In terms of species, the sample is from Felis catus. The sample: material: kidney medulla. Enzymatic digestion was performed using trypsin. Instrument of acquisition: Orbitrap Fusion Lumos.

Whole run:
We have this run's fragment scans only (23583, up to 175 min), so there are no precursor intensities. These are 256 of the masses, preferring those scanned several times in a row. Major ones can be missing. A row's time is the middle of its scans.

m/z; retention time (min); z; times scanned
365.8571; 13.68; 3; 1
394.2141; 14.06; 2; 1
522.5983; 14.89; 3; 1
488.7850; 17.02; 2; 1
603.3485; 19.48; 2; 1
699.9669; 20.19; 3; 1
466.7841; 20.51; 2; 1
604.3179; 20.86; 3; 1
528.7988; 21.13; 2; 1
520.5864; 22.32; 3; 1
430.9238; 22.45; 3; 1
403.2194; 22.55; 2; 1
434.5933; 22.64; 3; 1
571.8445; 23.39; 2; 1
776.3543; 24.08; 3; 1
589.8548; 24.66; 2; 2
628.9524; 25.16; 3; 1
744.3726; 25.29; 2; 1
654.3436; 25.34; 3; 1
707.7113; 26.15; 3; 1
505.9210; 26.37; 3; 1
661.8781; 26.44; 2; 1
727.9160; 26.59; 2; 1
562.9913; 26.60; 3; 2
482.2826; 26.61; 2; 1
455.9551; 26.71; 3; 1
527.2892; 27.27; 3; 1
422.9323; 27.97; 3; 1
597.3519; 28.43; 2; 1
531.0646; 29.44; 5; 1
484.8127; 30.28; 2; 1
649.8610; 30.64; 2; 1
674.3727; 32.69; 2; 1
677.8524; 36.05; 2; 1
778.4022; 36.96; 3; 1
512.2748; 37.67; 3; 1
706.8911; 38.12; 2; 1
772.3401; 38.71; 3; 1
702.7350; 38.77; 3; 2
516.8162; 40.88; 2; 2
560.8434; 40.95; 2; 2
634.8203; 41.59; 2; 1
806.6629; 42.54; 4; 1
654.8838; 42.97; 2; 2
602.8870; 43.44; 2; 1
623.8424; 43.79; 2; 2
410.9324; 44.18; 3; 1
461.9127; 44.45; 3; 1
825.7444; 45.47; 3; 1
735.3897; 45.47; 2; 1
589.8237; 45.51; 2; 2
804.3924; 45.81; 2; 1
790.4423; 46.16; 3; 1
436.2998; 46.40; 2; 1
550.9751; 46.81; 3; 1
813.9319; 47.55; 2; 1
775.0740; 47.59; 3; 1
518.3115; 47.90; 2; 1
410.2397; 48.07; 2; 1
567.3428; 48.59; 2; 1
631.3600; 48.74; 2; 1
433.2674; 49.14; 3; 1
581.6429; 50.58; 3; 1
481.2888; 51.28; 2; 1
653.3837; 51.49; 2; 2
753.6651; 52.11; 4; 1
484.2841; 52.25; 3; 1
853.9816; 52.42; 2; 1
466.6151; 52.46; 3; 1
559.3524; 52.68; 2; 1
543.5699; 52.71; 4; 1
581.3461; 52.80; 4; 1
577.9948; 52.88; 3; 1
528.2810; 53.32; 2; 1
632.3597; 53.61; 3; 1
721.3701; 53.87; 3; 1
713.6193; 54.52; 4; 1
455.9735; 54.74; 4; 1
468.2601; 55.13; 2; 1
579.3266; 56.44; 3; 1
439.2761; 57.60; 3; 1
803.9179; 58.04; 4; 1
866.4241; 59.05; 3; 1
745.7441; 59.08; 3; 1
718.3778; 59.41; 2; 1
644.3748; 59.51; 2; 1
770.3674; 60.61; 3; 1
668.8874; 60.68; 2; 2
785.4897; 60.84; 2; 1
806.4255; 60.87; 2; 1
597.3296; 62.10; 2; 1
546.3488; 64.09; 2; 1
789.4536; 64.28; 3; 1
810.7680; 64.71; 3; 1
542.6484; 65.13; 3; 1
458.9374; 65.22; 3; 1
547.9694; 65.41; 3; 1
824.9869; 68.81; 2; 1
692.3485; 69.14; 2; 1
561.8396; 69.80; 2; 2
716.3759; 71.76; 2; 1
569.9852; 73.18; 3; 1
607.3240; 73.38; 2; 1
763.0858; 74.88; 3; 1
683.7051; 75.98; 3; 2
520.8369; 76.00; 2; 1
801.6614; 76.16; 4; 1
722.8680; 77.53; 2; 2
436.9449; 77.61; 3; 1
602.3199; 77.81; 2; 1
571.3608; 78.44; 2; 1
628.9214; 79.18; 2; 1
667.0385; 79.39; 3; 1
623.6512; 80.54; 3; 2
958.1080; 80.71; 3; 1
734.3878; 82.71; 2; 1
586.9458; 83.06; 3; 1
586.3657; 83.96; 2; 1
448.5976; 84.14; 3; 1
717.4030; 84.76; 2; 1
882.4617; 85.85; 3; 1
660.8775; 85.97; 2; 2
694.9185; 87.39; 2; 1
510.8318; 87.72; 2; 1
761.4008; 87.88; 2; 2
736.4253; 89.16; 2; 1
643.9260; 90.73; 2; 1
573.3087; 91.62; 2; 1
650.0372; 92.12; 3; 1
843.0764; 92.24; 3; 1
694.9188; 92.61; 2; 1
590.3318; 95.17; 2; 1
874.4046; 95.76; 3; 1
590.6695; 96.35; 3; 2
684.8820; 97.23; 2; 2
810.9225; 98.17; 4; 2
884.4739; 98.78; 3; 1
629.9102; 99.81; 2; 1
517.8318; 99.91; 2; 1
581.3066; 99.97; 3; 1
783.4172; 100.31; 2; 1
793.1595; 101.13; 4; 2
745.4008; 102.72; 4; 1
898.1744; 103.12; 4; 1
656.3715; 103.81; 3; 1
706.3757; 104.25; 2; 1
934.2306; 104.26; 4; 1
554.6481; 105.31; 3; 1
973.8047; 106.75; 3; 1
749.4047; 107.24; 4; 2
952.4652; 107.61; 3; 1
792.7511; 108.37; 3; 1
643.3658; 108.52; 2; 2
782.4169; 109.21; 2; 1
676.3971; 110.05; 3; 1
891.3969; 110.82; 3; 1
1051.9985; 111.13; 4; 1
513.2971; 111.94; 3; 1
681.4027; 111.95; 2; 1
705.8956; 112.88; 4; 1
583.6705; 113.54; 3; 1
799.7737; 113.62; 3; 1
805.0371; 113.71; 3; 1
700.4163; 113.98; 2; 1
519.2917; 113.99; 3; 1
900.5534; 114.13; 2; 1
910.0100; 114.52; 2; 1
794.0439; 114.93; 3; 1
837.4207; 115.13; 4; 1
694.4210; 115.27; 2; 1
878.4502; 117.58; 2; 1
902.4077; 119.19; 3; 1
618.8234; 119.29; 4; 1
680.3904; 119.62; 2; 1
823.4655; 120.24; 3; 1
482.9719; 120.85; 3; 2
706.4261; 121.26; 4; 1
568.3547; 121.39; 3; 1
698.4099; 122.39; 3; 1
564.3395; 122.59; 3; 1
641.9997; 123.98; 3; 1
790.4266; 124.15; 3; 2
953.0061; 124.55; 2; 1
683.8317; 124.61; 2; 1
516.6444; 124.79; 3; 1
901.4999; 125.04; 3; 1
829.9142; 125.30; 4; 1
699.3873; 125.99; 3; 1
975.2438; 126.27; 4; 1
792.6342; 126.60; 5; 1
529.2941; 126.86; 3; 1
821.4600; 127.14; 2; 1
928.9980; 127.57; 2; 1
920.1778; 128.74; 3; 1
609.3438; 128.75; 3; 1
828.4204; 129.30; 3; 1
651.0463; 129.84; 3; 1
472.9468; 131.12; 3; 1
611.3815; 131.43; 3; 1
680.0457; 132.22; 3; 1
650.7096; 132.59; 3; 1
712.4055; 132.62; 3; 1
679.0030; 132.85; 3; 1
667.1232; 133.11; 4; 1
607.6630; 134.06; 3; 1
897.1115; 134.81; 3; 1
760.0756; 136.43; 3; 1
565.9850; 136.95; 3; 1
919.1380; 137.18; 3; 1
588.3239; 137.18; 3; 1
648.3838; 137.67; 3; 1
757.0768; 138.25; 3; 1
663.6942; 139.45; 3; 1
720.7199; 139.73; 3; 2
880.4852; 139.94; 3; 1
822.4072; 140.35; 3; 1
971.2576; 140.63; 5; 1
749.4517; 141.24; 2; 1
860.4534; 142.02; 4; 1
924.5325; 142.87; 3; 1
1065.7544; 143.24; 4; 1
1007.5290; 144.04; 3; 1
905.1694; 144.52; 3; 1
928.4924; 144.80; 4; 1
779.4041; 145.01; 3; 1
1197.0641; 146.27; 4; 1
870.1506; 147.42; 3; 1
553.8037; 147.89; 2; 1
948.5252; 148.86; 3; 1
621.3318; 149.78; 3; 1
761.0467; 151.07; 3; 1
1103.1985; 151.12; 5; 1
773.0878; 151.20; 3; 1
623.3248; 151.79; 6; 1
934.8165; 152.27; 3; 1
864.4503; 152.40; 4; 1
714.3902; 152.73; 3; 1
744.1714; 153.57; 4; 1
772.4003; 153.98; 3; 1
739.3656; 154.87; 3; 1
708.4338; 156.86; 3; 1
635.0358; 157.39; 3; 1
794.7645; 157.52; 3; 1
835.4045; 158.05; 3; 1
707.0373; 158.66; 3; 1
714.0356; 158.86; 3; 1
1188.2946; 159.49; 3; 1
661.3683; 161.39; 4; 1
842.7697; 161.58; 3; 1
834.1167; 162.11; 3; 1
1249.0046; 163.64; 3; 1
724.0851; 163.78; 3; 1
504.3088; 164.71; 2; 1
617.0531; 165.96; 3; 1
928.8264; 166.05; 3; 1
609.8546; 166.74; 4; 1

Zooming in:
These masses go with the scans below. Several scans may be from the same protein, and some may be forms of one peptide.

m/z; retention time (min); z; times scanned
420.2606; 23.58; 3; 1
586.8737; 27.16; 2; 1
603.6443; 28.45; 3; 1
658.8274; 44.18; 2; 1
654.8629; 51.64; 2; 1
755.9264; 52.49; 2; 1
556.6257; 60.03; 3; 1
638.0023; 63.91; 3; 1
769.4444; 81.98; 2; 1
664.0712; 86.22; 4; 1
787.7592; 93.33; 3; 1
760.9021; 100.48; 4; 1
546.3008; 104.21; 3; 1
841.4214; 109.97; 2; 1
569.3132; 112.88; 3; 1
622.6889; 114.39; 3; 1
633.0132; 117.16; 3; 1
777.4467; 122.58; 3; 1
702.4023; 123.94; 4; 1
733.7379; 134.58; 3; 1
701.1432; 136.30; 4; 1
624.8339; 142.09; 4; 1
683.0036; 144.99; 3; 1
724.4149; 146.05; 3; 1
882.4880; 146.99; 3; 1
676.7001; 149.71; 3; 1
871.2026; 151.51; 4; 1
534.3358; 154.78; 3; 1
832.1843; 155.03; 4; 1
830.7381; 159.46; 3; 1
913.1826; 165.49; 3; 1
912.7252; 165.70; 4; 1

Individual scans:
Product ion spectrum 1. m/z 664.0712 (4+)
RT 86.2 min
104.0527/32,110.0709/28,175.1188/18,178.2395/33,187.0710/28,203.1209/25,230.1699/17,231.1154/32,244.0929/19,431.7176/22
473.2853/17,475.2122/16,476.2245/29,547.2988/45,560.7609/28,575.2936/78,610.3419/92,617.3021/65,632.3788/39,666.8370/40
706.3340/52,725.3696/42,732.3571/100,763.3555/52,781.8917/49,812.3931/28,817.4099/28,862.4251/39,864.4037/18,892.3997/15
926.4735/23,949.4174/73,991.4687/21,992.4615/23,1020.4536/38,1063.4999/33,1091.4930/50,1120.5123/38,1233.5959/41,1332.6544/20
Marked peaks: 104.0527: immonium M, 110.0709: immonium H, 175.1188: y1+, 187.0710: GE internal, 203.1209: VM-CO internal, 231.1154: VM internal, 244.0929: GEG internal, 431.7176: y7++, 473.2853: y4+, 475.2122: b9++, 476.2245: b4+, 547.2988: a5+, 560.7609: y9++, 575.2936: b5+, 610.3419: y5+, 617.3021: y10++, 666.8370: y11++, 706.3340: b6+, 725.3696: y6+, 732.3571: y12++, 763.3555: b7+, 781.8917: y13++, 817.4099: y14++, 862.4251: y7+, 864.4037: a8+, 892.3997: b8+, 949.4174: b9+, 991.4687: y8+, 992.4615: a10+, 1020.4536: b10+, 1063.4999: a11+, 1091.4930: b11+, 1120.5123: y9+, 1233.5959: y10+, 1332.6544: y11+
Best match: RDGFVMGEGAAVMVLEEHDHAVQR
Probability: 0.99

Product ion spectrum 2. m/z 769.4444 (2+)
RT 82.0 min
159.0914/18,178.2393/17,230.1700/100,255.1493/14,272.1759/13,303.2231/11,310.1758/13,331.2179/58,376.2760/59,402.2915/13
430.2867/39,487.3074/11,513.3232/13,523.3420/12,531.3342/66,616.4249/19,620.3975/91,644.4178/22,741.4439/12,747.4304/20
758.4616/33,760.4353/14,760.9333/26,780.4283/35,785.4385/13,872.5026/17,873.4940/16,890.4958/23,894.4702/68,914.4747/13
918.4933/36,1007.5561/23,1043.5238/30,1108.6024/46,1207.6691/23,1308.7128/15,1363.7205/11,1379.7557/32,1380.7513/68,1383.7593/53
Marked peaks: 230.1700: cleaved tag, 303.2231: a1+, 331.2179: b1+, 376.2760: y1+, 402.2915: a2+, 430.2867: b2+, 513.3232: b3-H2O+, 523.3420: y2+, 531.3342: b3+, 616.4249: a4+, 620.3975: y3+, 644.4178: b4+, 758.4616: b5+, 760.4353: prec-H2O++, 760.9333: prec-NH3++, 780.4283: y4+, 890.4958: a6+, 894.4702: y5+, 918.4933: b6+, 1007.5561: y6+, 1108.6024: y7+, 1207.6691: y8+
Best match: [+229.1629]-TVTINC[+57.0215]PFK[+229.1629]
Probability: 0.99

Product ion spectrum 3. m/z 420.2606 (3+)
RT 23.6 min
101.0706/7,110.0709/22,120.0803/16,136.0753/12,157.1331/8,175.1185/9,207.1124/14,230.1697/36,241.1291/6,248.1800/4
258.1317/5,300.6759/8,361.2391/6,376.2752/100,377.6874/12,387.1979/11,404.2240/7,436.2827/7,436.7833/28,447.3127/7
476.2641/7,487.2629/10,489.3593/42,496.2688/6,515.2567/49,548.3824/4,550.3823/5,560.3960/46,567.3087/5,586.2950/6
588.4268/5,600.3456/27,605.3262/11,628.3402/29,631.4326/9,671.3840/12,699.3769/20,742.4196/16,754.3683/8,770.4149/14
Marked peaks: 101.0706: immonium Q, 230.1697: cleaved tag, 241.1291: b2-NH3+, 258.1317: b4++, 376.2752: y1+, 387.1979: b3+, 487.2629: a4+, 489.3593: y2+, 515.2567: b4+, 560.3960: y3+, 600.3456: a5+, 628.3402: b5+, 631.4326: y4+, 671.3840: a6+, 699.3769: b6+, 742.4196: a7+, 770.4149: b7+
Best match: TREQLAALK[+229.1629]
Probability: 0.99

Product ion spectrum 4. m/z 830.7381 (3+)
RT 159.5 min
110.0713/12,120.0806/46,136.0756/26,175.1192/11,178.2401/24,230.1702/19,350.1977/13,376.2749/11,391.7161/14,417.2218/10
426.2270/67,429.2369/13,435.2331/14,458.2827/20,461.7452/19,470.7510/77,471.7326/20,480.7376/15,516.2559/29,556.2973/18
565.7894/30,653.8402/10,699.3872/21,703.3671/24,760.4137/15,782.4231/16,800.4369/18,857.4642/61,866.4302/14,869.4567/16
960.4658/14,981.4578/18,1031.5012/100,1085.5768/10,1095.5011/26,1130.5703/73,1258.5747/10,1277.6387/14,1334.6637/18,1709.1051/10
Marked peaks: 120.0806: immonium F, 136.0756: immonium Y, 175.1192: y1+, 230.1702: cleaved tag, 429.2369: y8++, 556.2973: b2+, 703.3671: b3+, 760.4137: y7+, 857.4642: y8+, 866.4302: b4+, 981.4578: b5+, 1085.5768: y10+, 1095.5011: b6+, 1258.5747: b7+
Best match: [+229.1629]-YYFYDNYFDLPGALLC[+57.0215]AR
Probability: 0.99

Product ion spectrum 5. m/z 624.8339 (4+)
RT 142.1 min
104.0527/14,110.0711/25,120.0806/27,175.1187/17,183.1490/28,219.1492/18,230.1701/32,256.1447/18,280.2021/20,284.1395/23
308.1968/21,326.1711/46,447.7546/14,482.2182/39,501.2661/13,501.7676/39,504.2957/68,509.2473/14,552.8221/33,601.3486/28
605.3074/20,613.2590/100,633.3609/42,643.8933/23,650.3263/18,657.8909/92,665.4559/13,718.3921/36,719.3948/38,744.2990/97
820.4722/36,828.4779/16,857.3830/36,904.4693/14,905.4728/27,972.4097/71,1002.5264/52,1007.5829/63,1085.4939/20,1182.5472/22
Marked peaks: no ion series assigned
Best match: no confident match

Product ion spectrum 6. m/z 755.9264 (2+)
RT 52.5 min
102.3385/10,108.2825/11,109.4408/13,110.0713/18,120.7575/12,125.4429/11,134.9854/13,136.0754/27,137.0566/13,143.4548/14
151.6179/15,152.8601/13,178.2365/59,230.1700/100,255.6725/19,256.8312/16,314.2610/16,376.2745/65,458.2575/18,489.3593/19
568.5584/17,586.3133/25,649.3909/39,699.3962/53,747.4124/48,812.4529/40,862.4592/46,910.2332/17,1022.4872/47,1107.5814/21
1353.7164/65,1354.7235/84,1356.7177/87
Marked peaks: 136.0754: immonium Y, 230.1700: cleaved tag, 376.2745: y1+, 458.2575: b3+, 489.3593: y2+, 586.3133: b4+, 649.3909: y3+, 699.3962: b5+, 747.4124: prec-NH3++, 812.4529: y4+, 862.4592: b6+, 1022.4872: b7+
Best match: [+229.1629]-GGNQLYC[+57.0215]IK[+229.1629]
Probability: 0.99

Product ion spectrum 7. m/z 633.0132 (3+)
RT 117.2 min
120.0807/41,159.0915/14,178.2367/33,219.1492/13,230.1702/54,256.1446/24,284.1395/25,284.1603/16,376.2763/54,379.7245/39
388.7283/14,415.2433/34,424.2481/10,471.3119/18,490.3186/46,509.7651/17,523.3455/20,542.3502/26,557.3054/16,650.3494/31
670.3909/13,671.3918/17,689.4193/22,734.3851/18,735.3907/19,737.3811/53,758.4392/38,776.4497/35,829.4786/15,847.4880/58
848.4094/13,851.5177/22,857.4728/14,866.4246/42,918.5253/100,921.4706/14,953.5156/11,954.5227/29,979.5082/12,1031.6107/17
Marked peaks: 120.0807: immonium F, 230.1702: cleaved tag, 376.2763: y1+, 471.3119: b2+, 490.3186: y2+, 542.3502: b3+, 650.3494: y3+, 689.4193: b4+, 737.3811: y4+, 758.4392: b5-H2O+, 776.4497: b5+, 829.4786: b6-H2O+, 847.4880: b6+, 848.4094: y5-H2O+, 866.4246: y5+, 918.5253: b7+, 979.5082: y6+, 1031.6107: b8+
Best match: [+229.1629]-LQAFSAAIESC[+57.0215]NK[+229.1629]
Probability: 0.99

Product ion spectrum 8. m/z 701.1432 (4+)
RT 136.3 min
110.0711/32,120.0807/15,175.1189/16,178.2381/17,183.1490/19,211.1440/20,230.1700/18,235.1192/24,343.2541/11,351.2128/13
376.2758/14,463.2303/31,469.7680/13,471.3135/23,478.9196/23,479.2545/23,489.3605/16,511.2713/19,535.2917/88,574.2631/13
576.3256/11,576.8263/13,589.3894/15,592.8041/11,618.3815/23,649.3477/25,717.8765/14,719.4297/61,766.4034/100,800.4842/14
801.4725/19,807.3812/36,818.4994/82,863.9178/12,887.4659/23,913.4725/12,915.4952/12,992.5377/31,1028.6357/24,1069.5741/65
Marked peaks: 110.0711: immonium H, 120.0807: immonium F, 175.1189: y1+, 183.1490: PL-CO internal, 211.1440: PL internal, 230.1700: cleaved tag, 235.1192: PH internal, 343.2541: b1+, 463.2303: PHLD internal, 471.3135: b2+, 478.9196: y12+++, 479.2545: y12+++ isotope, 511.2713: y13+++, 535.2917: y9++, 592.8041: y10++, 618.3815: b3+, 649.3477: y11++, 717.8765: y12++, 719.4297: b4+, 766.4034: y13++, 800.4842: b5-H2O+, 801.4725: b5-NH3+, 818.4994: b5+, 887.4659: y15++, 992.5377: y17++, 1028.6357: b7+, 1069.5741: y9+
Best match: [+229.1629]-IQFTVPLLEPHLDPEAAEQIRR
Probability: 0.99

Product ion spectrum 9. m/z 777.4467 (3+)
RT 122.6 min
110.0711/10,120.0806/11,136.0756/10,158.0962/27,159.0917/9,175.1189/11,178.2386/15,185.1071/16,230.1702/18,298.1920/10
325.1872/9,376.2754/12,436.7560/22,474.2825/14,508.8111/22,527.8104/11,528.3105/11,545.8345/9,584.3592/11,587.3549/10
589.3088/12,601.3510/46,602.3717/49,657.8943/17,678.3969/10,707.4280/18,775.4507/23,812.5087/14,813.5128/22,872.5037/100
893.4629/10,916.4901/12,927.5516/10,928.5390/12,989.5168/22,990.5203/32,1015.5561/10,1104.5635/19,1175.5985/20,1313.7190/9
Marked peaks: 159.0917: immonium W, 175.1189: y1+, 230.1702: cleaved tag, 474.2825: y3+, 508.8111: b5++, 589.3088: y4+, 601.3510: b7++, 657.8943: b8++, 707.4280: b9++, 916.4901: y7+, 928.5390: b13++, 1015.5561: y8+, 1313.7190: y11+
Best match: [+229.1629]-K[+229.1629]VQSDGQIVLVDDWIR picked at isotope +1
Probability: 0.99

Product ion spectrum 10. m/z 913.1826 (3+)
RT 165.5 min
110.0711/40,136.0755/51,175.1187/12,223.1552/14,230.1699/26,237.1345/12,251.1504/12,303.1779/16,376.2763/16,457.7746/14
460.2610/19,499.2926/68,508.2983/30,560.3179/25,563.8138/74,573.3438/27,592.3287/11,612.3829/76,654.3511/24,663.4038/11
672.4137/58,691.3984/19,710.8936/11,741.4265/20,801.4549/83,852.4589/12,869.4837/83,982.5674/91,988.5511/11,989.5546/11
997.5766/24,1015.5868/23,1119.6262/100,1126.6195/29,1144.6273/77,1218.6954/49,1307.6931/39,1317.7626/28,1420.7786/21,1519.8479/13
Marked peaks: 110.0711: immonium H, 136.0755: immonium Y, 175.1187: y1+, 223.1552: HL-CO internal, 230.1699: cleaved tag, 237.1345: VH internal, 251.1504: HL internal, 303.1779: y3+, 460.2610: b2+, 560.3179: y10++, 573.3438: b3+, 612.3829: y6+, 672.4137: b4+, 741.4265: y7+, 801.4549: b5+, 852.4589: y8-NH3+, 869.4837: y8+, 982.5674: y9+, 997.5766: b7-H2O+, 1015.5868: b7+, 1119.6262: y10+, 1126.6195: b8-H2O+, 1144.6273: b8+, 1218.6954: y11+, 1307.6931: b9+, 1317.7626: y12+, 1420.7786: b10+, 1519.8479: b11+
Best match: [+229.1629]-TELVELTEYLVVHLQEPLVAGR
Probability: 0.99

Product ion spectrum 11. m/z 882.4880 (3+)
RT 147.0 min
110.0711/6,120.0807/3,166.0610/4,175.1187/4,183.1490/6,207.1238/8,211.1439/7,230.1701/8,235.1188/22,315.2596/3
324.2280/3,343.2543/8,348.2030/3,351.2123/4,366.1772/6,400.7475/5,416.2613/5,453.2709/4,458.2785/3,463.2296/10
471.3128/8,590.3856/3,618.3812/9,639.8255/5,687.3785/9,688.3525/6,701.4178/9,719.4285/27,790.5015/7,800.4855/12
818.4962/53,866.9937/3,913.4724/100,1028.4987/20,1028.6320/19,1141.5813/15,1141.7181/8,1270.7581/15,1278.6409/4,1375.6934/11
Against scan 8, this peptide measures about 156.10 Da lighter. Recurring here: scan 8's b1+, b2+, b3+, b4+, b5+, b7+ and y1+. Shifted by that mass, divided by the ion's charge: that scan's y9+ to 913.4724 (y8+ here), y12++ to 639.8255 (y11++ here), y13++ to 688.3525 (y12++ here).
Marked peaks: 110.0711: immonium H, 120.0807: immonium F, 175.1187: y1+, 183.1490: PL-CO internal, 207.1238: PH-CO internal, 211.1439: PL internal, 230.1701: cleaved tag, 235.1188: PH internal, 315.2596: a1+, 324.2280: PLL internal, 343.2543: b1+, 348.2030: PHL internal, 366.1772: HLD internal, 416.2613: y3+, 453.2709: PLLE internal, 463.2296: PHLD internal, 471.3128: b2+, 590.3856: a3+, 618.3812: b3+, 639.8255: y11++, 687.3785: y6+, 688.3525: y12++, 701.4178: b4-H2O+, 719.4285: b4+, 790.5015: a5+, 800.4855: b5-H2O+, 818.4962: b5+, 866.9937: b13++, 913.4724: y8+, 1028.4987: y9+, 1028.6320: b7+, 1141.5813: y10+, 1141.7181: b8+, 1270.7581: b9+, 1278.6409: y11+, 1375.6934: y12+
Best match: [+229.1629]-IQFTVPLLEPHLDPEAAEQIR
Probability: 0.99

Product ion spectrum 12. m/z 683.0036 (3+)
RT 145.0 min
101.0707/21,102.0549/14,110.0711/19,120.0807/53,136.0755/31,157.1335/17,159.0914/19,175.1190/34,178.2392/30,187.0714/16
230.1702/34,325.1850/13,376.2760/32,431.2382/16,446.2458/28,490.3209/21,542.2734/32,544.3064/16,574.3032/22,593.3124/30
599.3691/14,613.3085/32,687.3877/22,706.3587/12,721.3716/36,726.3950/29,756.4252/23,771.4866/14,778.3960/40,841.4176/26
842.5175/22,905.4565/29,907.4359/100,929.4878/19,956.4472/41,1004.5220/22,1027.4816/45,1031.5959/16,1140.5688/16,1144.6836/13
Marked peaks: 101.0707: immonium Q, 102.0549: immonium E, 120.0807: immonium F, 136.0755: immonium Y, 175.1190: y1+, 187.0714: GE internal, 230.1702: cleaved tag, 446.2458: b2+, 542.2734: y4+, 593.3124: b3+, 613.3085: y5+, 721.3716: b4+, 726.3950: y6+, 778.3960: b5+, 841.4176: y7+, 907.4359: b6+, 956.4472: y8+, 1027.4816: y9+, 1140.5688: y10+
Best match: [+229.1629]-SEFQGELADDLAGFYR
Probability: 0.99
Likely co-fragmented peptide: [+229.1629]-ENTLNQLVGAAFGAAGQR, 3+, precursor 682.70. Ions: 431.2382: y4+, 574.3032: b3+, 687.3877: b4+, 706.3587: y7+, 905.4565: y10+, 929.4878: b6+, 1004.5220: y11+

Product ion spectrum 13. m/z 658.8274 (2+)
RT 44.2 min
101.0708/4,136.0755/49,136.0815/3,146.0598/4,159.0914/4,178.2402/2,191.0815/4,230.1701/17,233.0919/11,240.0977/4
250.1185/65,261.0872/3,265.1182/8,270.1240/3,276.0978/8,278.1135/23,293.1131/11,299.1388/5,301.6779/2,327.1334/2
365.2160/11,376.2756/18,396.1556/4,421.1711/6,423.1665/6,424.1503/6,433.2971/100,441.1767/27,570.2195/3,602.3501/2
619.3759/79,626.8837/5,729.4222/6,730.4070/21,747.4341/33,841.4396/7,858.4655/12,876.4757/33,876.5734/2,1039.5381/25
Marked peaks: 101.0708: immonium Q, 136.0755: immonium Y, 159.0914: immonium W, 230.1701: cleaved tag, 250.1185: a2+, 261.0872: b2-NH3+, 265.1182: YE-CO internal, 278.1135: b2+, 293.1131: YE internal, 299.1388: YY-CO internal, 327.1334: YY internal, 376.2756: y1+, 421.1711: YEQ internal, 423.1665: b3-H2O+, 424.1503: b3-NH3+, 433.2971: y2+, 441.1767: b3+, 570.2195: b4+, 602.3501: y3-NH3+, 619.3759: y3+, 729.4222: y4-H2O+, 730.4070: y4-NH3+, 747.4341: y4+, 858.4655: y5-H2O+, 876.4757: y5+, 1039.5381: y6+
Best match: NYYEQWGK[+229.1629]
Probability: 0.99

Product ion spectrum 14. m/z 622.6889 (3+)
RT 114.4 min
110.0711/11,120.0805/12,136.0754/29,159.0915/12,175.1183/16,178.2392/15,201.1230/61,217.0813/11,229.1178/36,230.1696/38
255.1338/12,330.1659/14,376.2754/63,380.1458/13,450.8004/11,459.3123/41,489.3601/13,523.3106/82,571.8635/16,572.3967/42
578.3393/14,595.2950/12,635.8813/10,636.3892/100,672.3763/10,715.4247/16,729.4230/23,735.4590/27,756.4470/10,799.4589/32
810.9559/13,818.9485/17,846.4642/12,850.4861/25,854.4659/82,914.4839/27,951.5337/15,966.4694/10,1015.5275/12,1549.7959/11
Marked peaks: 136.0754: immonium Y, 159.0915: immonium W, 175.1183: y1+, 230.1696: cleaved tag, 450.8004: b4++, 571.8635: b6++, 595.2950: y4+, 636.3892: b7++, 729.4230: b8++, 810.9559: b9++, 966.4694: y7+
Best match: [+229.1629]-AIK[+229.1629]ELEEWYAR
Probability: 0.99

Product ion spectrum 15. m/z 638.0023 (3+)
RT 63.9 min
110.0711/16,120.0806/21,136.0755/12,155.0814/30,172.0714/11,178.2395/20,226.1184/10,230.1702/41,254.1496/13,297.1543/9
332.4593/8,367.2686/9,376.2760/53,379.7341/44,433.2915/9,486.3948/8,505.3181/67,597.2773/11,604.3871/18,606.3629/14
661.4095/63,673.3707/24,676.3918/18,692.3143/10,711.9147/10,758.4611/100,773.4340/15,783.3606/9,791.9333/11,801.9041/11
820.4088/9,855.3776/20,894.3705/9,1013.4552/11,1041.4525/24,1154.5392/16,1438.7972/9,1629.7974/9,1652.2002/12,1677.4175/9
Marked peaks: 110.0711: immonium H, 136.0755: immonium Y, 155.0814: PG internal, 172.0714: b2+, 226.1184: PQ internal, 230.1702: cleaved tag, 254.1496: PGV internal, 297.1543: PQA internal, 376.2760: y1+, 379.7341: y5++, 505.3181: y2+, 597.2773: PQAHY internal, 604.3871: y3+, 661.4095: y4+, 692.3143: b7+, 758.4611: y5+, 783.3606: PQAHYW internal, 855.3776: b8+, 1013.4552: a9+, 1041.4525: b9+, 1154.5392: b10+
Best match: NGSPQAHYWLPGVEK[+229.1629]
Probability: 0.99

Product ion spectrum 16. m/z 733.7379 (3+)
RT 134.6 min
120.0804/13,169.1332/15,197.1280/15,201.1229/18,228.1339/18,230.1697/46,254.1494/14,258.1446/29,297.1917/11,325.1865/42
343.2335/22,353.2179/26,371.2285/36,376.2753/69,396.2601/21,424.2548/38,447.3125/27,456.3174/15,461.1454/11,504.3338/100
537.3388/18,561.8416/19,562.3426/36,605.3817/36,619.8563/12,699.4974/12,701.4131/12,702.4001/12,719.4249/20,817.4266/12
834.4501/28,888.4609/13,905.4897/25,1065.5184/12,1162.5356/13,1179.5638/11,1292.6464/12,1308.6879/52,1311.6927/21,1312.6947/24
Marked peaks: 169.1332: PV-CO internal, 197.1280: PV internal, 201.1229: b2+, 228.1339: IN internal, 230.1697: cleaved tag, 254.1494: PVG internal, 258.1446: SLG internal, 325.1865: PVGA internal, 343.2335: a4+, 353.2179: b4-H2O+, 371.2285: b4+, 376.2753: y1+, 424.2548: PVGAV internal, 447.3125: y2+, 461.1454: NC[+57.0215]AD internal, 504.3338: y3+, 537.3388: PVGAVI internal, 605.3817: y4+, 701.4131: y5-H2O+, 702.4001: y5-NH3+, 719.4249: y5+, 817.4266: y6-NH3+, 834.4501: y6+, 888.4609: y7-NH3+, 905.4897: y7+, 1065.5184: y8+, 1162.5356: y9-NH3+, 1179.5638: y9+, 1292.6464: y10+
Best match: ISLGLPVGAVINC[+57.0215]ADNTGAK[+229.1629]
Probability: 0.98

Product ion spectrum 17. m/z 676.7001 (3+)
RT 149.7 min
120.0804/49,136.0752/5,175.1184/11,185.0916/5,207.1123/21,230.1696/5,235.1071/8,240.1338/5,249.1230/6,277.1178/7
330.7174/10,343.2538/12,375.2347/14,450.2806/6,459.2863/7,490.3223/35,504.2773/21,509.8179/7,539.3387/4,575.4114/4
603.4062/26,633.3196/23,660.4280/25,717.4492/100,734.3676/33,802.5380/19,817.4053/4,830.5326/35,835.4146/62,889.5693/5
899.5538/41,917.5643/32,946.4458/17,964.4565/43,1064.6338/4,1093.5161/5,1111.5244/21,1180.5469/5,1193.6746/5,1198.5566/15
Marked peaks: 120.0804: immonium F, 175.1184: y1+, 207.1123: SF-CO internal, 230.1696: cleaved tag, 235.1071: SF internal, 249.1230: FE-CO internal, 277.1178: FE internal, 343.2538: b1+, 375.2347: y3+, 490.3223: b2+, 504.2773: y4+, 575.4114: a3+, 603.4062: b3+, 633.3196: y5+, 660.4280: b4+, 717.4492: b5+, 734.3676: y6+, 802.5380: a6+, 817.4053: y7-H2O+, 830.5326: b6+, 835.4146: y7+, 889.5693: a7+, 899.5538: b7-H2O+, 917.5643: b7+, 946.4458: y8-H2O+, 964.4565: y8+, 1064.6338: b8+, 1093.5161: y9-H2O+, 1111.5244: y9+, 1180.5469: y10-H2O+, 1193.6746: b9+, 1198.5566: y10+
Best match: [+229.1629]-LFIGGLSFETTEESLR
Probability: 0.99

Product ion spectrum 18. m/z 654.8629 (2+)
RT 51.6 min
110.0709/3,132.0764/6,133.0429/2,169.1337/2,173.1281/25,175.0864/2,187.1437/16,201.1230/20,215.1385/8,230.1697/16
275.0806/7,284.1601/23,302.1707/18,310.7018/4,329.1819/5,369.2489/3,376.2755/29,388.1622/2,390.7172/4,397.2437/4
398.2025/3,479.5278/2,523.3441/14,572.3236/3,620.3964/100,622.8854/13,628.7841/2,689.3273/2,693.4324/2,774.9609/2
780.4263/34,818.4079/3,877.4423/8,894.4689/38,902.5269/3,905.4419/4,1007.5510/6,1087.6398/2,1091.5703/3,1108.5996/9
Against scan 2, this peptide measures about 229.16 Da lighter. The peaks in common include scan 2's y1+, y2+, y3+, y4+, y5+, y6+ and y7+. Shifted by that mass: scan 2's b2+ to 201.1230, b3+ to 302.1707, b6+ to 689.3273.
Marked peaks: 133.0429: immonium C(cam), 173.1281: a2+, 187.1437: TI-CO internal, 201.1230: b2+, 215.1385: TI internal, 230.1697: cleaved tag, 275.0806: NC[+57.0215] internal, 284.1601: b3-H2O+, 302.1707: b3+, 329.1819: TIN internal, 376.2755: y1+, 388.1622: INC[+57.0215] internal, 390.7172: y4++, 397.2437: b4-H2O+, 523.3441: y2+, 620.3964: y3+, 689.3273: b6+, 780.4263: y4+, 877.4423: y5-NH3+, 894.4689: y5+, 1007.5510: y6+, 1091.5703: y7-NH3+, 1108.5996: y7+
Best match: TVTINC[+57.0215]PFK[+229.1629]
Probability: 0.99

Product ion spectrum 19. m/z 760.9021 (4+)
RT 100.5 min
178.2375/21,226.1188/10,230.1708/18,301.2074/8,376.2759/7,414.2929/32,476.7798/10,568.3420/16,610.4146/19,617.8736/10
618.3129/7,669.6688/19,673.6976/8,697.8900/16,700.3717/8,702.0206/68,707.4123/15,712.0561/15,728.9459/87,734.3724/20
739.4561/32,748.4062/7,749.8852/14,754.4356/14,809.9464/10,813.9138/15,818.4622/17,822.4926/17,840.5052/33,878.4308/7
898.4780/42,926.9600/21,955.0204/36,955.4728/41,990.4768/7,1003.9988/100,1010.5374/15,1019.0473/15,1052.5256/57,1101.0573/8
Marked peaks: 226.1188: GAP internal, 230.1708: cleaved tag, 301.2074: b1+, 414.2929: b2+, 610.4146: b4+, 618.3129: y18+++, 669.6688: y20+++, 702.0206: y21+++, 734.3724: y22+++, 739.4561: b5+, 749.8852: y14++, 813.9138: y16++, 822.4926: b6-H2O+, 840.5052: b6+, 878.4308: y17++, 926.9600: y18++, 955.4728: y19++, 990.4768: y9+, 1003.9988: y20++, 1052.5256: y21++, 1101.0573: y22++
Best match: [+229.1629]-ALPVETPPPGPEGAPSAPRPVPGAC[+57.0215]FSR
Probability: 0.90

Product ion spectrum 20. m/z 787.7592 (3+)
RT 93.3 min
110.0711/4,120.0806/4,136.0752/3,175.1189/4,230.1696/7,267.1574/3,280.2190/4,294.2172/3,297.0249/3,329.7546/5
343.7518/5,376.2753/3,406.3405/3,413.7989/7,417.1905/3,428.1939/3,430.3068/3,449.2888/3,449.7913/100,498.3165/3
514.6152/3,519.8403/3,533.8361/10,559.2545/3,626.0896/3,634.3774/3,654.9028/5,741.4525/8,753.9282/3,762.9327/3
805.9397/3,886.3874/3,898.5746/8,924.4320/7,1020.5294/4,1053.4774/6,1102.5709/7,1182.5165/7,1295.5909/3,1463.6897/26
Marked peaks: 120.0806: immonium F, 175.1189: y1+, 230.1696: cleaved tag, 294.2172: b1++, 343.7518: b2++, 417.1905: y3-NH3+, 449.7913: b4++, 498.3165: b5++, 533.8361: b6++, 654.9028: b8++, 753.9282: b10-H2O++, 762.9327: b10++, 898.5746: b4+, 924.4320: y7+, 1053.4774: y8+, 1182.5165: y9+, 1295.5909: y10+, 1463.6897: y12+
Best match: [+229.1629]-K[+229.1629]VPDPALEESFQQMQR
Probability: 0.99

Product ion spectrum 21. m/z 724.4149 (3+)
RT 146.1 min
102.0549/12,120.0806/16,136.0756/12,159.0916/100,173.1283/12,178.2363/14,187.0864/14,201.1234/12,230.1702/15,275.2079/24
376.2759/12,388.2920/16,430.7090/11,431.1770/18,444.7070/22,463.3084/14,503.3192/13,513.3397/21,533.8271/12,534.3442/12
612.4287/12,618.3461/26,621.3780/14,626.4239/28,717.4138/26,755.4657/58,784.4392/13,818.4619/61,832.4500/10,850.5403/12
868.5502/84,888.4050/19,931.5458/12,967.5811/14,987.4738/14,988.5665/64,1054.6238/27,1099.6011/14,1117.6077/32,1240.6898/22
Marked peaks: 102.0549: immonium E, 159.0916: immonium W, 230.1702: cleaved tag, 376.2759: y1+, 513.3397: y2+, 755.4657: y4+, 850.5403: y5-H2O+, 868.5502: y5+, 988.5665: b6+, 1054.6238: y6+, 1099.6011: b7-H2O+, 1117.6077: b7+
Best match: M[+15.9949]IK[+229.1629]EQIEWLIEHK[+229.1629]
Probability: 0.98

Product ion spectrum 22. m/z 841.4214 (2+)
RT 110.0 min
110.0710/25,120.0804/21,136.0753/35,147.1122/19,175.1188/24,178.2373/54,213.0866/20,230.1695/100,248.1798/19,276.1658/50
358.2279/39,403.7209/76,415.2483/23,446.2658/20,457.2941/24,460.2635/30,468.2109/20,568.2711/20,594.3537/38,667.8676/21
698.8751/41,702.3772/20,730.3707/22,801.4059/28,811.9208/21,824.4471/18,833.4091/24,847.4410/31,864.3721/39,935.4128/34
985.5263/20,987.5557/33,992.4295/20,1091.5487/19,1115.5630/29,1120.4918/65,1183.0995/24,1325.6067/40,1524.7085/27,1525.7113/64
Marked peaks: 136.0753: immonium Y, 175.1188: y1+, 230.1695: cleaved tag, 276.1658: y2+, 358.2279: b1+, 415.2483: b2+, 568.2711: y4+, 702.3772: a4+, 730.3707: b4+, 801.4059: b5+, 985.5263: b7+
Best match: [+229.1629]-QGWEALAEYETR
Probability: 0.99

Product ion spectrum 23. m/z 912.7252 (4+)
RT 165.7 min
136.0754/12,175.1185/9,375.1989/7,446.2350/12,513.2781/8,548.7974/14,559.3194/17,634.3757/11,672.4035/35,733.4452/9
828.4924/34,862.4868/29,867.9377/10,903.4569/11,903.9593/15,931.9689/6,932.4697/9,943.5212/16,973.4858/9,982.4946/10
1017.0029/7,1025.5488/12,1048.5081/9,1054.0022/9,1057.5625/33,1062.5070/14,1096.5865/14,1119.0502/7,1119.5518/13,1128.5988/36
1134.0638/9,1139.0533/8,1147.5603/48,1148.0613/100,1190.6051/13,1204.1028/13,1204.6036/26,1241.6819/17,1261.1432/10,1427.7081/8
Marked peaks: 136.0754: immonium Y, 175.1185: y1+, 375.1989: y3+, 446.2350: y4+, 559.3194: y5+, 634.3757: b3+, 672.4035: y6+, 733.4452: b4+, 828.4924: y8+, 862.4868: b5+, 867.9377: b13++, 903.4569: b14++, 903.9593: b14++ isotope, 931.9689: b15++, 932.4697: b15++ isotope, 943.5212: y9+, 973.4858: b16-H2O++, 982.4946: b16++, 1025.5488: b6+, 1054.0022: b17-NH3++, 1057.5625: y10+, 1062.5070: b17++, 1096.5865: b7+, 1119.0502: b18++, 1119.5518: b18++ isotope, 1128.5988: y11+, 1139.0533: b19-NH3++, 1147.5603: b19++, 1148.0613: b19++ isotope, 1204.1028: b20++, 1204.6036: b20++ isotope, 1241.6819: y12+, 1427.7081: b10+
Best match: [+229.1629]-LYQVEYAMEAIGHAGTC[+57.0215]LGILANDGVLLAAER
Probability: 0.99

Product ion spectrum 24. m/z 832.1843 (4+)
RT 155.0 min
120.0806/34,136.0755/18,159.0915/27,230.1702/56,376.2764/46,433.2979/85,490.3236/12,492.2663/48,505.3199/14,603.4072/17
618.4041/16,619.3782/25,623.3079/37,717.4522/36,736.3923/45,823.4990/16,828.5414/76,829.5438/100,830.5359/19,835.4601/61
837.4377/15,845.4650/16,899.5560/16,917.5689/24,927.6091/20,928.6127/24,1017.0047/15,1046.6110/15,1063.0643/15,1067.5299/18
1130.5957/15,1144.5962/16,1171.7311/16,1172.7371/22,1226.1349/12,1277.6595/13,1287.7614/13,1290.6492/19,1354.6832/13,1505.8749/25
Against scan 17, this peptide measures about 1297.63 Da heavier. Shared peaks include that scan's b2+, b3+, b5+, b6+ and b7+.
Marked peaks: 120.0806: immonium F, 136.0755: immonium Y, 159.0915: immonium W, 230.1702: cleaved tag, 376.2764: y1+, 433.2979: y2+, 490.3236: b2+, 603.4072: b3+, 619.3782: y3+, 717.4522: b5+, 830.5359: b6+, 899.5560: b7-H2O+, 917.5689: b7+
Best match: [+229.1629]-LFIGGLSFETTEESLRNYYEQWGK[+229.1629]
Probability: 0.90

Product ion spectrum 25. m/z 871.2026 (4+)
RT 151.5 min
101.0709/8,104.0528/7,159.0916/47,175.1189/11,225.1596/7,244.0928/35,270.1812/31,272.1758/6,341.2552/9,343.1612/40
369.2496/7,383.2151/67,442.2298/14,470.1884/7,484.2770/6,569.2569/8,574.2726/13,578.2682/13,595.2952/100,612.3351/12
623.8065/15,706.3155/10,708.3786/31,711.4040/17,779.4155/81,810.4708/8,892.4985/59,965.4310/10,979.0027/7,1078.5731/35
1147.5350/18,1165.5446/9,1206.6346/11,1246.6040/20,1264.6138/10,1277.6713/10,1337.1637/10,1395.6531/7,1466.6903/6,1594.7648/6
Marked peaks: 101.0709: immonium Q, 104.0528: immonium M, 159.0916: immonium W, 175.1189: y1+, 244.0928: DQ internal, 270.1812: b3+, 341.2552: a4+, 343.1612: VDQ internal, 369.2496: b4+, 383.2151: y3+, 442.2298: VDQV internal, 470.1884: PEDQ internal, 484.2770: b5+, 569.2569: PEDQV internal, 578.2682: y5-NH3+, 595.2952: y5+, 612.3351: b6+, 706.3155: PEDQVH internal, 708.3786: y6+, 711.4040: b7+, 779.4155: y7+, 810.4708: b8+, 892.4985: y8+, 979.0027: b19-H2O++, 1078.5731: y9+, 1206.6346: y10+, 1277.6713: y11+
Best match: VGIVDQVVPEDQVHSTALSVMAQWLAIPDHAR
Probability: 0.90

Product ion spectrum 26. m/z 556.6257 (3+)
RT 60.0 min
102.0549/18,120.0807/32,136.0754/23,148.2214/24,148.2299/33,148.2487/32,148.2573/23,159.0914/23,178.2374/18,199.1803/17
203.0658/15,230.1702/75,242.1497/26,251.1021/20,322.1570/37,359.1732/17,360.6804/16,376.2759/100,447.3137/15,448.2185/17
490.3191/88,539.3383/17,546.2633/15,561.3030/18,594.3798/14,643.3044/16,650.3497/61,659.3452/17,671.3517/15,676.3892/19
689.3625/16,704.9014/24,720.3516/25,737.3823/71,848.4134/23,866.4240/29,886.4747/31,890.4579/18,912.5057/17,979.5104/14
Against scan 7, this peptide measures about 229.16 Da lighter. Recurring here: that scan's y1+, y2+, y3+, y4+, y5+ and y6+. Moved by the same mass: scan 7's b2+ to 242.1497, b7+ to 689.3625.
Marked peaks: 102.0549: immonium E, 120.0807: immonium F, 230.1702: cleaved tag, 242.1497: b2+, 360.6804: y4-NH3++, 376.2759: y1+, 490.3191: y2+, 650.3497: y3+, 671.3517: b7-H2O+, 689.3625: b7+, 720.3516: y4-NH3+, 737.3823: y4+, 848.4134: y5-H2O+, 866.4240: y5+, 979.5104: y6+
Best match: LQAFSAAIESC[+57.0215]NK[+229.1629]
Probability: 0.99

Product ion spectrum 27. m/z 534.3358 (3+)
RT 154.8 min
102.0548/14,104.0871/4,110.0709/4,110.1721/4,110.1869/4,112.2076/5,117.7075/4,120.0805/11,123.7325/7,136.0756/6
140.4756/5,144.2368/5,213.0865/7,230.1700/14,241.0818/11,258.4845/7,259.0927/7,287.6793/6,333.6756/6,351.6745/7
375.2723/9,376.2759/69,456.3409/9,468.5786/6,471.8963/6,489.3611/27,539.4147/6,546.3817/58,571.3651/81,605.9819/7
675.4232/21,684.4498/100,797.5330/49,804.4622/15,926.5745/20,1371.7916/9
Marked peaks: 102.0548: immonium E, 230.1700: cleaved tag, 241.0818: EE-H2O internal, 259.0927: EE internal, 376.2759: y1+, 456.3409: b2+, 489.3611: y2+, 546.3817: y3+, 571.3651: b3+, 675.4232: y4+, 684.4498: b4+, 797.5330: b5+, 804.4622: y5+, 926.5745: b6+
Best match: [+229.1629]-LIDLLEEGLK[+229.1629]
Probability: 0.99

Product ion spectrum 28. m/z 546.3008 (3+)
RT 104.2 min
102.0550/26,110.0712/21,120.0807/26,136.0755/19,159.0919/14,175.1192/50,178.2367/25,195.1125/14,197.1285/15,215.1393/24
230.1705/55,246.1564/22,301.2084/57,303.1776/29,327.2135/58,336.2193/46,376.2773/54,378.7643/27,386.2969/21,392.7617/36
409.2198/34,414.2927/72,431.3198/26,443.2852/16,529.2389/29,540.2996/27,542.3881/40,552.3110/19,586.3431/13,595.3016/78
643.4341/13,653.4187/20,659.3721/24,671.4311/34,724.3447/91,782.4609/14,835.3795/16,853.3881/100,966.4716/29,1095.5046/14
Compared with scan 14, this peptide measures about 229.16 Da lighter. Recurring here: that scan's y1+, y4+ and y7+. Shifted by that mass, divided by the ion's charge: scan 14's b4++ to 336.2193.
Marked peaks: 102.0550: immonium E, 136.0755: immonium Y, 159.0919: immonium W, 175.1192: y1+, 230.1705: cleaved tag, 246.1564: y2+, 327.2135: b4-H2O++, 336.2193: b4++, 392.7617: b5++, 409.2198: y3+, 540.2996: prec-H2O+++, 542.3881: b3+, 595.3016: y4+, 643.4341: a4+, 653.4187: b4-H2O+, 671.4311: b4+, 724.3447: y5+, 835.3795: y6-H2O+, 853.3881: y6+, 966.4716: y7+, 1095.5046: y8+
Best match: AIK[+229.1629]ELEEWYAR
Probability: 0.99

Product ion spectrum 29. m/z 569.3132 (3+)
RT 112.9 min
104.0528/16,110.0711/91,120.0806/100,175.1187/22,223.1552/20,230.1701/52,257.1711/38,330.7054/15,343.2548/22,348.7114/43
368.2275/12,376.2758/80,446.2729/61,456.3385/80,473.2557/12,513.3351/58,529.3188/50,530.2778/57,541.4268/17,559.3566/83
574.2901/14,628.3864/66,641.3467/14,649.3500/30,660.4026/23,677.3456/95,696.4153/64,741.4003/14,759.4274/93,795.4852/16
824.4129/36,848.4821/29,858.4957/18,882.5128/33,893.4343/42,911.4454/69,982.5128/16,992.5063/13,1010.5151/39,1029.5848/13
Marked peaks: 110.0711: immonium H, 120.0806: immonium F, 175.1187: y1+, 230.1701: cleaved tag, 348.7114: y6++, 446.2729: y4+, 473.2557: b2+, 530.2778: b3+, 559.3566: y5+, 574.2901: b8++, 649.3500: a4+, 677.3456: b4+, 696.4153: y6+, 795.4852: y7+, 824.4129: b5+, 882.5128: y8+, 893.4343: b6-H2O+, 911.4454: b6+, 992.5063: b7-H2O+, 1010.5151: b7+, 1029.5848: y9+
Best match: [+229.1629]-DQGFFSVHITGLR
Probability: 0.99

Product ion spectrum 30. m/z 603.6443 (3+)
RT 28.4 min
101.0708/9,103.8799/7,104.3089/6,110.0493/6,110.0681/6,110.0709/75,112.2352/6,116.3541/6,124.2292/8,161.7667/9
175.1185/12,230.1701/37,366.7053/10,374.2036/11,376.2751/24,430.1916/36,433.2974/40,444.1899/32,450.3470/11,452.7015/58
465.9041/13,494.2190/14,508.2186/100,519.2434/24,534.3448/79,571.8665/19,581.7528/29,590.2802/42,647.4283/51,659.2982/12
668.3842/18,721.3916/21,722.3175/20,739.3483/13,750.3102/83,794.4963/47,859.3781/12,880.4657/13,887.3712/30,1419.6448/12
Marked peaks: 101.0708: immonium Q, 110.0709: immonium H, 230.1701: cleaved tag, 376.2751: y1+, 433.2974: y2+, 444.1899: b5++, 508.2186: b6++, 519.2434: b2+, 534.3448: y3+, 581.7528: b7++, 590.2802: b3+, 647.4283: y4+, 722.3175: a4+, 750.3102: b4+, 794.4963: y5+, 859.3781: a5+, 887.3712: b5+
Best match: [+229.1629]-C[+57.0215]EAC[+57.0215]HQFITGK[+229.1629]
Probability: 0.99

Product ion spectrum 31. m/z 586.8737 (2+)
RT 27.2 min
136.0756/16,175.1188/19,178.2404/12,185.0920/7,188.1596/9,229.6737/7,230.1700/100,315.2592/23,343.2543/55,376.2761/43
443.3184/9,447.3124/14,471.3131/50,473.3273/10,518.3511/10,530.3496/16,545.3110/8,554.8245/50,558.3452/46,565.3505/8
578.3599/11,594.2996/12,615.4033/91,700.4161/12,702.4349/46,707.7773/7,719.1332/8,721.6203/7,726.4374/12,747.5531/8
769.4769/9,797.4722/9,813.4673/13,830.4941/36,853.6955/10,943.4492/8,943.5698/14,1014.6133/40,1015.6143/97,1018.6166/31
Marked peaks: 185.0920: SP internal, 230.1700: cleaved tag, 315.2592: a1+, 343.2543: b1+, 376.2761: y1+, 443.3184: a2+, 447.3124: y2+, 471.3131: b2+, 518.3511: y3+, 530.3496: a3+, 558.3452: b3+, 578.3599: prec-NH3++, 615.4033: y4+, 702.4349: y5+, 726.4374: b5+, 769.4769: a6+, 797.4722: b6+, 813.4673: y6-NH3+, 830.4941: y6+
Best match: [+229.1629]-LQSPAAK[+229.1629]
Probability: 0.99

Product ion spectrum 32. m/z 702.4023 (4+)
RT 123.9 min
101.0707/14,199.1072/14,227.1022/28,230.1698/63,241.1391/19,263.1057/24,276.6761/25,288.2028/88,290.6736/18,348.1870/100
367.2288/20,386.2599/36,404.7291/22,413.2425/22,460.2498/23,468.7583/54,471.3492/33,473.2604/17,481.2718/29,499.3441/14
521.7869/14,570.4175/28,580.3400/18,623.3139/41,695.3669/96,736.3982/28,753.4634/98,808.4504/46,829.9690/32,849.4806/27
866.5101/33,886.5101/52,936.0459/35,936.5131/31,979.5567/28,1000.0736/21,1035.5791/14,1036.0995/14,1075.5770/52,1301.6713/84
Marked peaks: 101.0707: immonium Q, 199.1072: PE-CO internal, 227.1022: PE internal, 230.1698: cleaved tag, 241.1391: b2++, 288.2028: y2+, 290.6736: b3++, 348.1870: b4++, 367.2288: b1+, 404.7291: b5++, 460.2498: y4+, 468.7583: b6++, 471.3492: LK[+229.1629] internal, 481.2718: b2+, 570.4175: VLK[+229.1629] internal, 580.3400: b3+, 623.3139: y5+, 695.3669: b4+, 736.3982: y6+, 753.4634: b9++, 808.4504: b5+, 829.9690: y12++, 849.4806: y7+, 866.5101: b11++, 886.5101: y13++, 936.0459: y14++, 936.5131: b6+, 979.5567: b13++, 1000.0736: y15++, 1035.5791: b7+, 1036.0995: b14++, 1075.5770: y9+, 1301.6713: y11+
Best match: [+229.1629]-HNVDLQVLK[+229.1629]PEPELLYGDLR
Probability: 0.99

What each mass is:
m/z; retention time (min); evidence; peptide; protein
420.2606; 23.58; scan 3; TREQLAALK[+229.1629]; ATPase inhibitor, mitochondrial (A0ABI7ZT71)
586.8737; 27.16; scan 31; [+229.1629]-LQSPAAK[+229.1629]; PPL
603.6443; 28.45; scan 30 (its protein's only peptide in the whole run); [+229.1629]-C[+57.0215]EAC[+57.0215]HQFITGK[+229.1629]; ABLIM1 (rests on one peptide)
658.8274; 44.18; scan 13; NYYEQWGK[+229.1629]; HNRNPA2B1
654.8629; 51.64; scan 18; TVTINC[+57.0215]PFK[+229.1629]; PIGR
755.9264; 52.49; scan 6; [+229.1629]-GGNQLYC[+57.0215]IK[+229.1629]; Complement component C6 (A0ABI7YTL9)
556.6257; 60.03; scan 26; LQAFSAAIESC[+57.0215]NK[+229.1629]; FKBP4
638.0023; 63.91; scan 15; NGSPQAHYWLPGVEK[+229.1629]; a variant or close relative of ANPEP
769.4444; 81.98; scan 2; [+229.1629]-TVTINC[+57.0215]PFK[+229.1629]; PIGR
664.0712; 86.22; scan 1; RDGFVMGEGAAVMVLEEHDHAVQR; OXSM
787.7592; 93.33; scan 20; [+229.1629]-K[+229.1629]VPDPALEESFQQMQR; PPL
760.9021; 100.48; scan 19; [+229.1629]-ALPVETPPPGPEGAPSAPRPVPGAC[+57.0215]FSR; SELENOO
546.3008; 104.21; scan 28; AIK[+229.1629]ELEEWYAR; CLTA
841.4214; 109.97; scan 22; [+229.1629]-QGWEALAEYETR; PPL
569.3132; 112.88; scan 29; [+229.1629]-DQGFFSVHITGLR; PIGR
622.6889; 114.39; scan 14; [+229.1629]-AIK[+229.1629]ELEEWYAR; CLTA
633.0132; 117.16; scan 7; [+229.1629]-LQAFSAAIESC[+57.0215]NK[+229.1629]; FKBP4
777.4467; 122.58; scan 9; [+229.1629]-K[+229.1629]VQSDGQIVLVDDWIR picked at isotope +1; DHX9
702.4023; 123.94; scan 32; [+229.1629]-HNVDLQVLK[+229.1629]PEPELLYGDLR; PIGR
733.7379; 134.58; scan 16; ISLGLPVGAVINC[+57.0215]ADNTGAK[+229.1629]; RPL23
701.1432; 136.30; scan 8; [+229.1629]-IQFTVPLLEPHLDPEAAEQIRR; PPP1R1A
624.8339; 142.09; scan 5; unknown; -
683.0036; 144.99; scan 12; [+229.1629]-SEFQGELADDLAGFYR; ANPEP
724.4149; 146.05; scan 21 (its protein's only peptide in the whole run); M[+15.9949]IK[+229.1629]EQIEWLIEHK[+229.1629]; CUL5 (rests on one peptide)
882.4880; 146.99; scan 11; [+229.1629]-IQFTVPLLEPHLDPEAAEQIR; PPP1R1A
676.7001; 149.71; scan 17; [+229.1629]-LFIGGLSFETTEESLR; HNRNPA2B1
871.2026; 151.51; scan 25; VGIVDQVVPEDQVHSTALSVMAQWLAIPDHAR; ECI1
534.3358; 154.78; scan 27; [+229.1629]-LIDLLEEGLK[+229.1629]; WWC1
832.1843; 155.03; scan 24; [+229.1629]-LFIGGLSFETTEESLRNYYEQWGK[+229.1629]; HNRNPA2B1
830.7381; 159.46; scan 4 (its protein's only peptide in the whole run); [+229.1629]-YYFYDNYFDLPGALLC[+57.0215]AR; NT5DC1 (rests on one peptide)
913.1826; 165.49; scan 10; [+229.1629]-TELVELTEYLVVHLQEPLVAGR; ANPEP
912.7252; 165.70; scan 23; [+229.1629]-LYQVEYAMEAIGHAGTC[+57.0215]LGILANDGVLLAAER; PSMA4

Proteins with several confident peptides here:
- Scans 2, 18, 29 and 32: 3 peptides of Polymeric immunoglobulin receptor (PIGR, A0ABI7W8F2). These scans cover residues 147-155, 231-250 and 303-315 of its 760 residues.
- Scans 8 and 11: 2 peptides of Protein phosphatase 1 regulatory subunit 1A (PPP1R1A, A0ABI8A365). These scans cover residues 10-31 of its 224 residues.
- Scans 10, 12 and 15: 3 peptides of Aminopeptidase N (ANPEP, P79171) or of its close relatives.
- Scans 13, 17 and 24: 3 peptides of Heterogeneous nuclear ribonucleoproteins A2/B1 (HNRNPA2B1, A0ABI7XMU6). These scans cover residues 69-92 of its 399 residues.
- Scans 20, 22 and 31: 3 peptides of Periplakin (PPL, A0ABI7WGU8). These scans cover residues 622-633, 825-831 and 937-952 of its 1753 residues.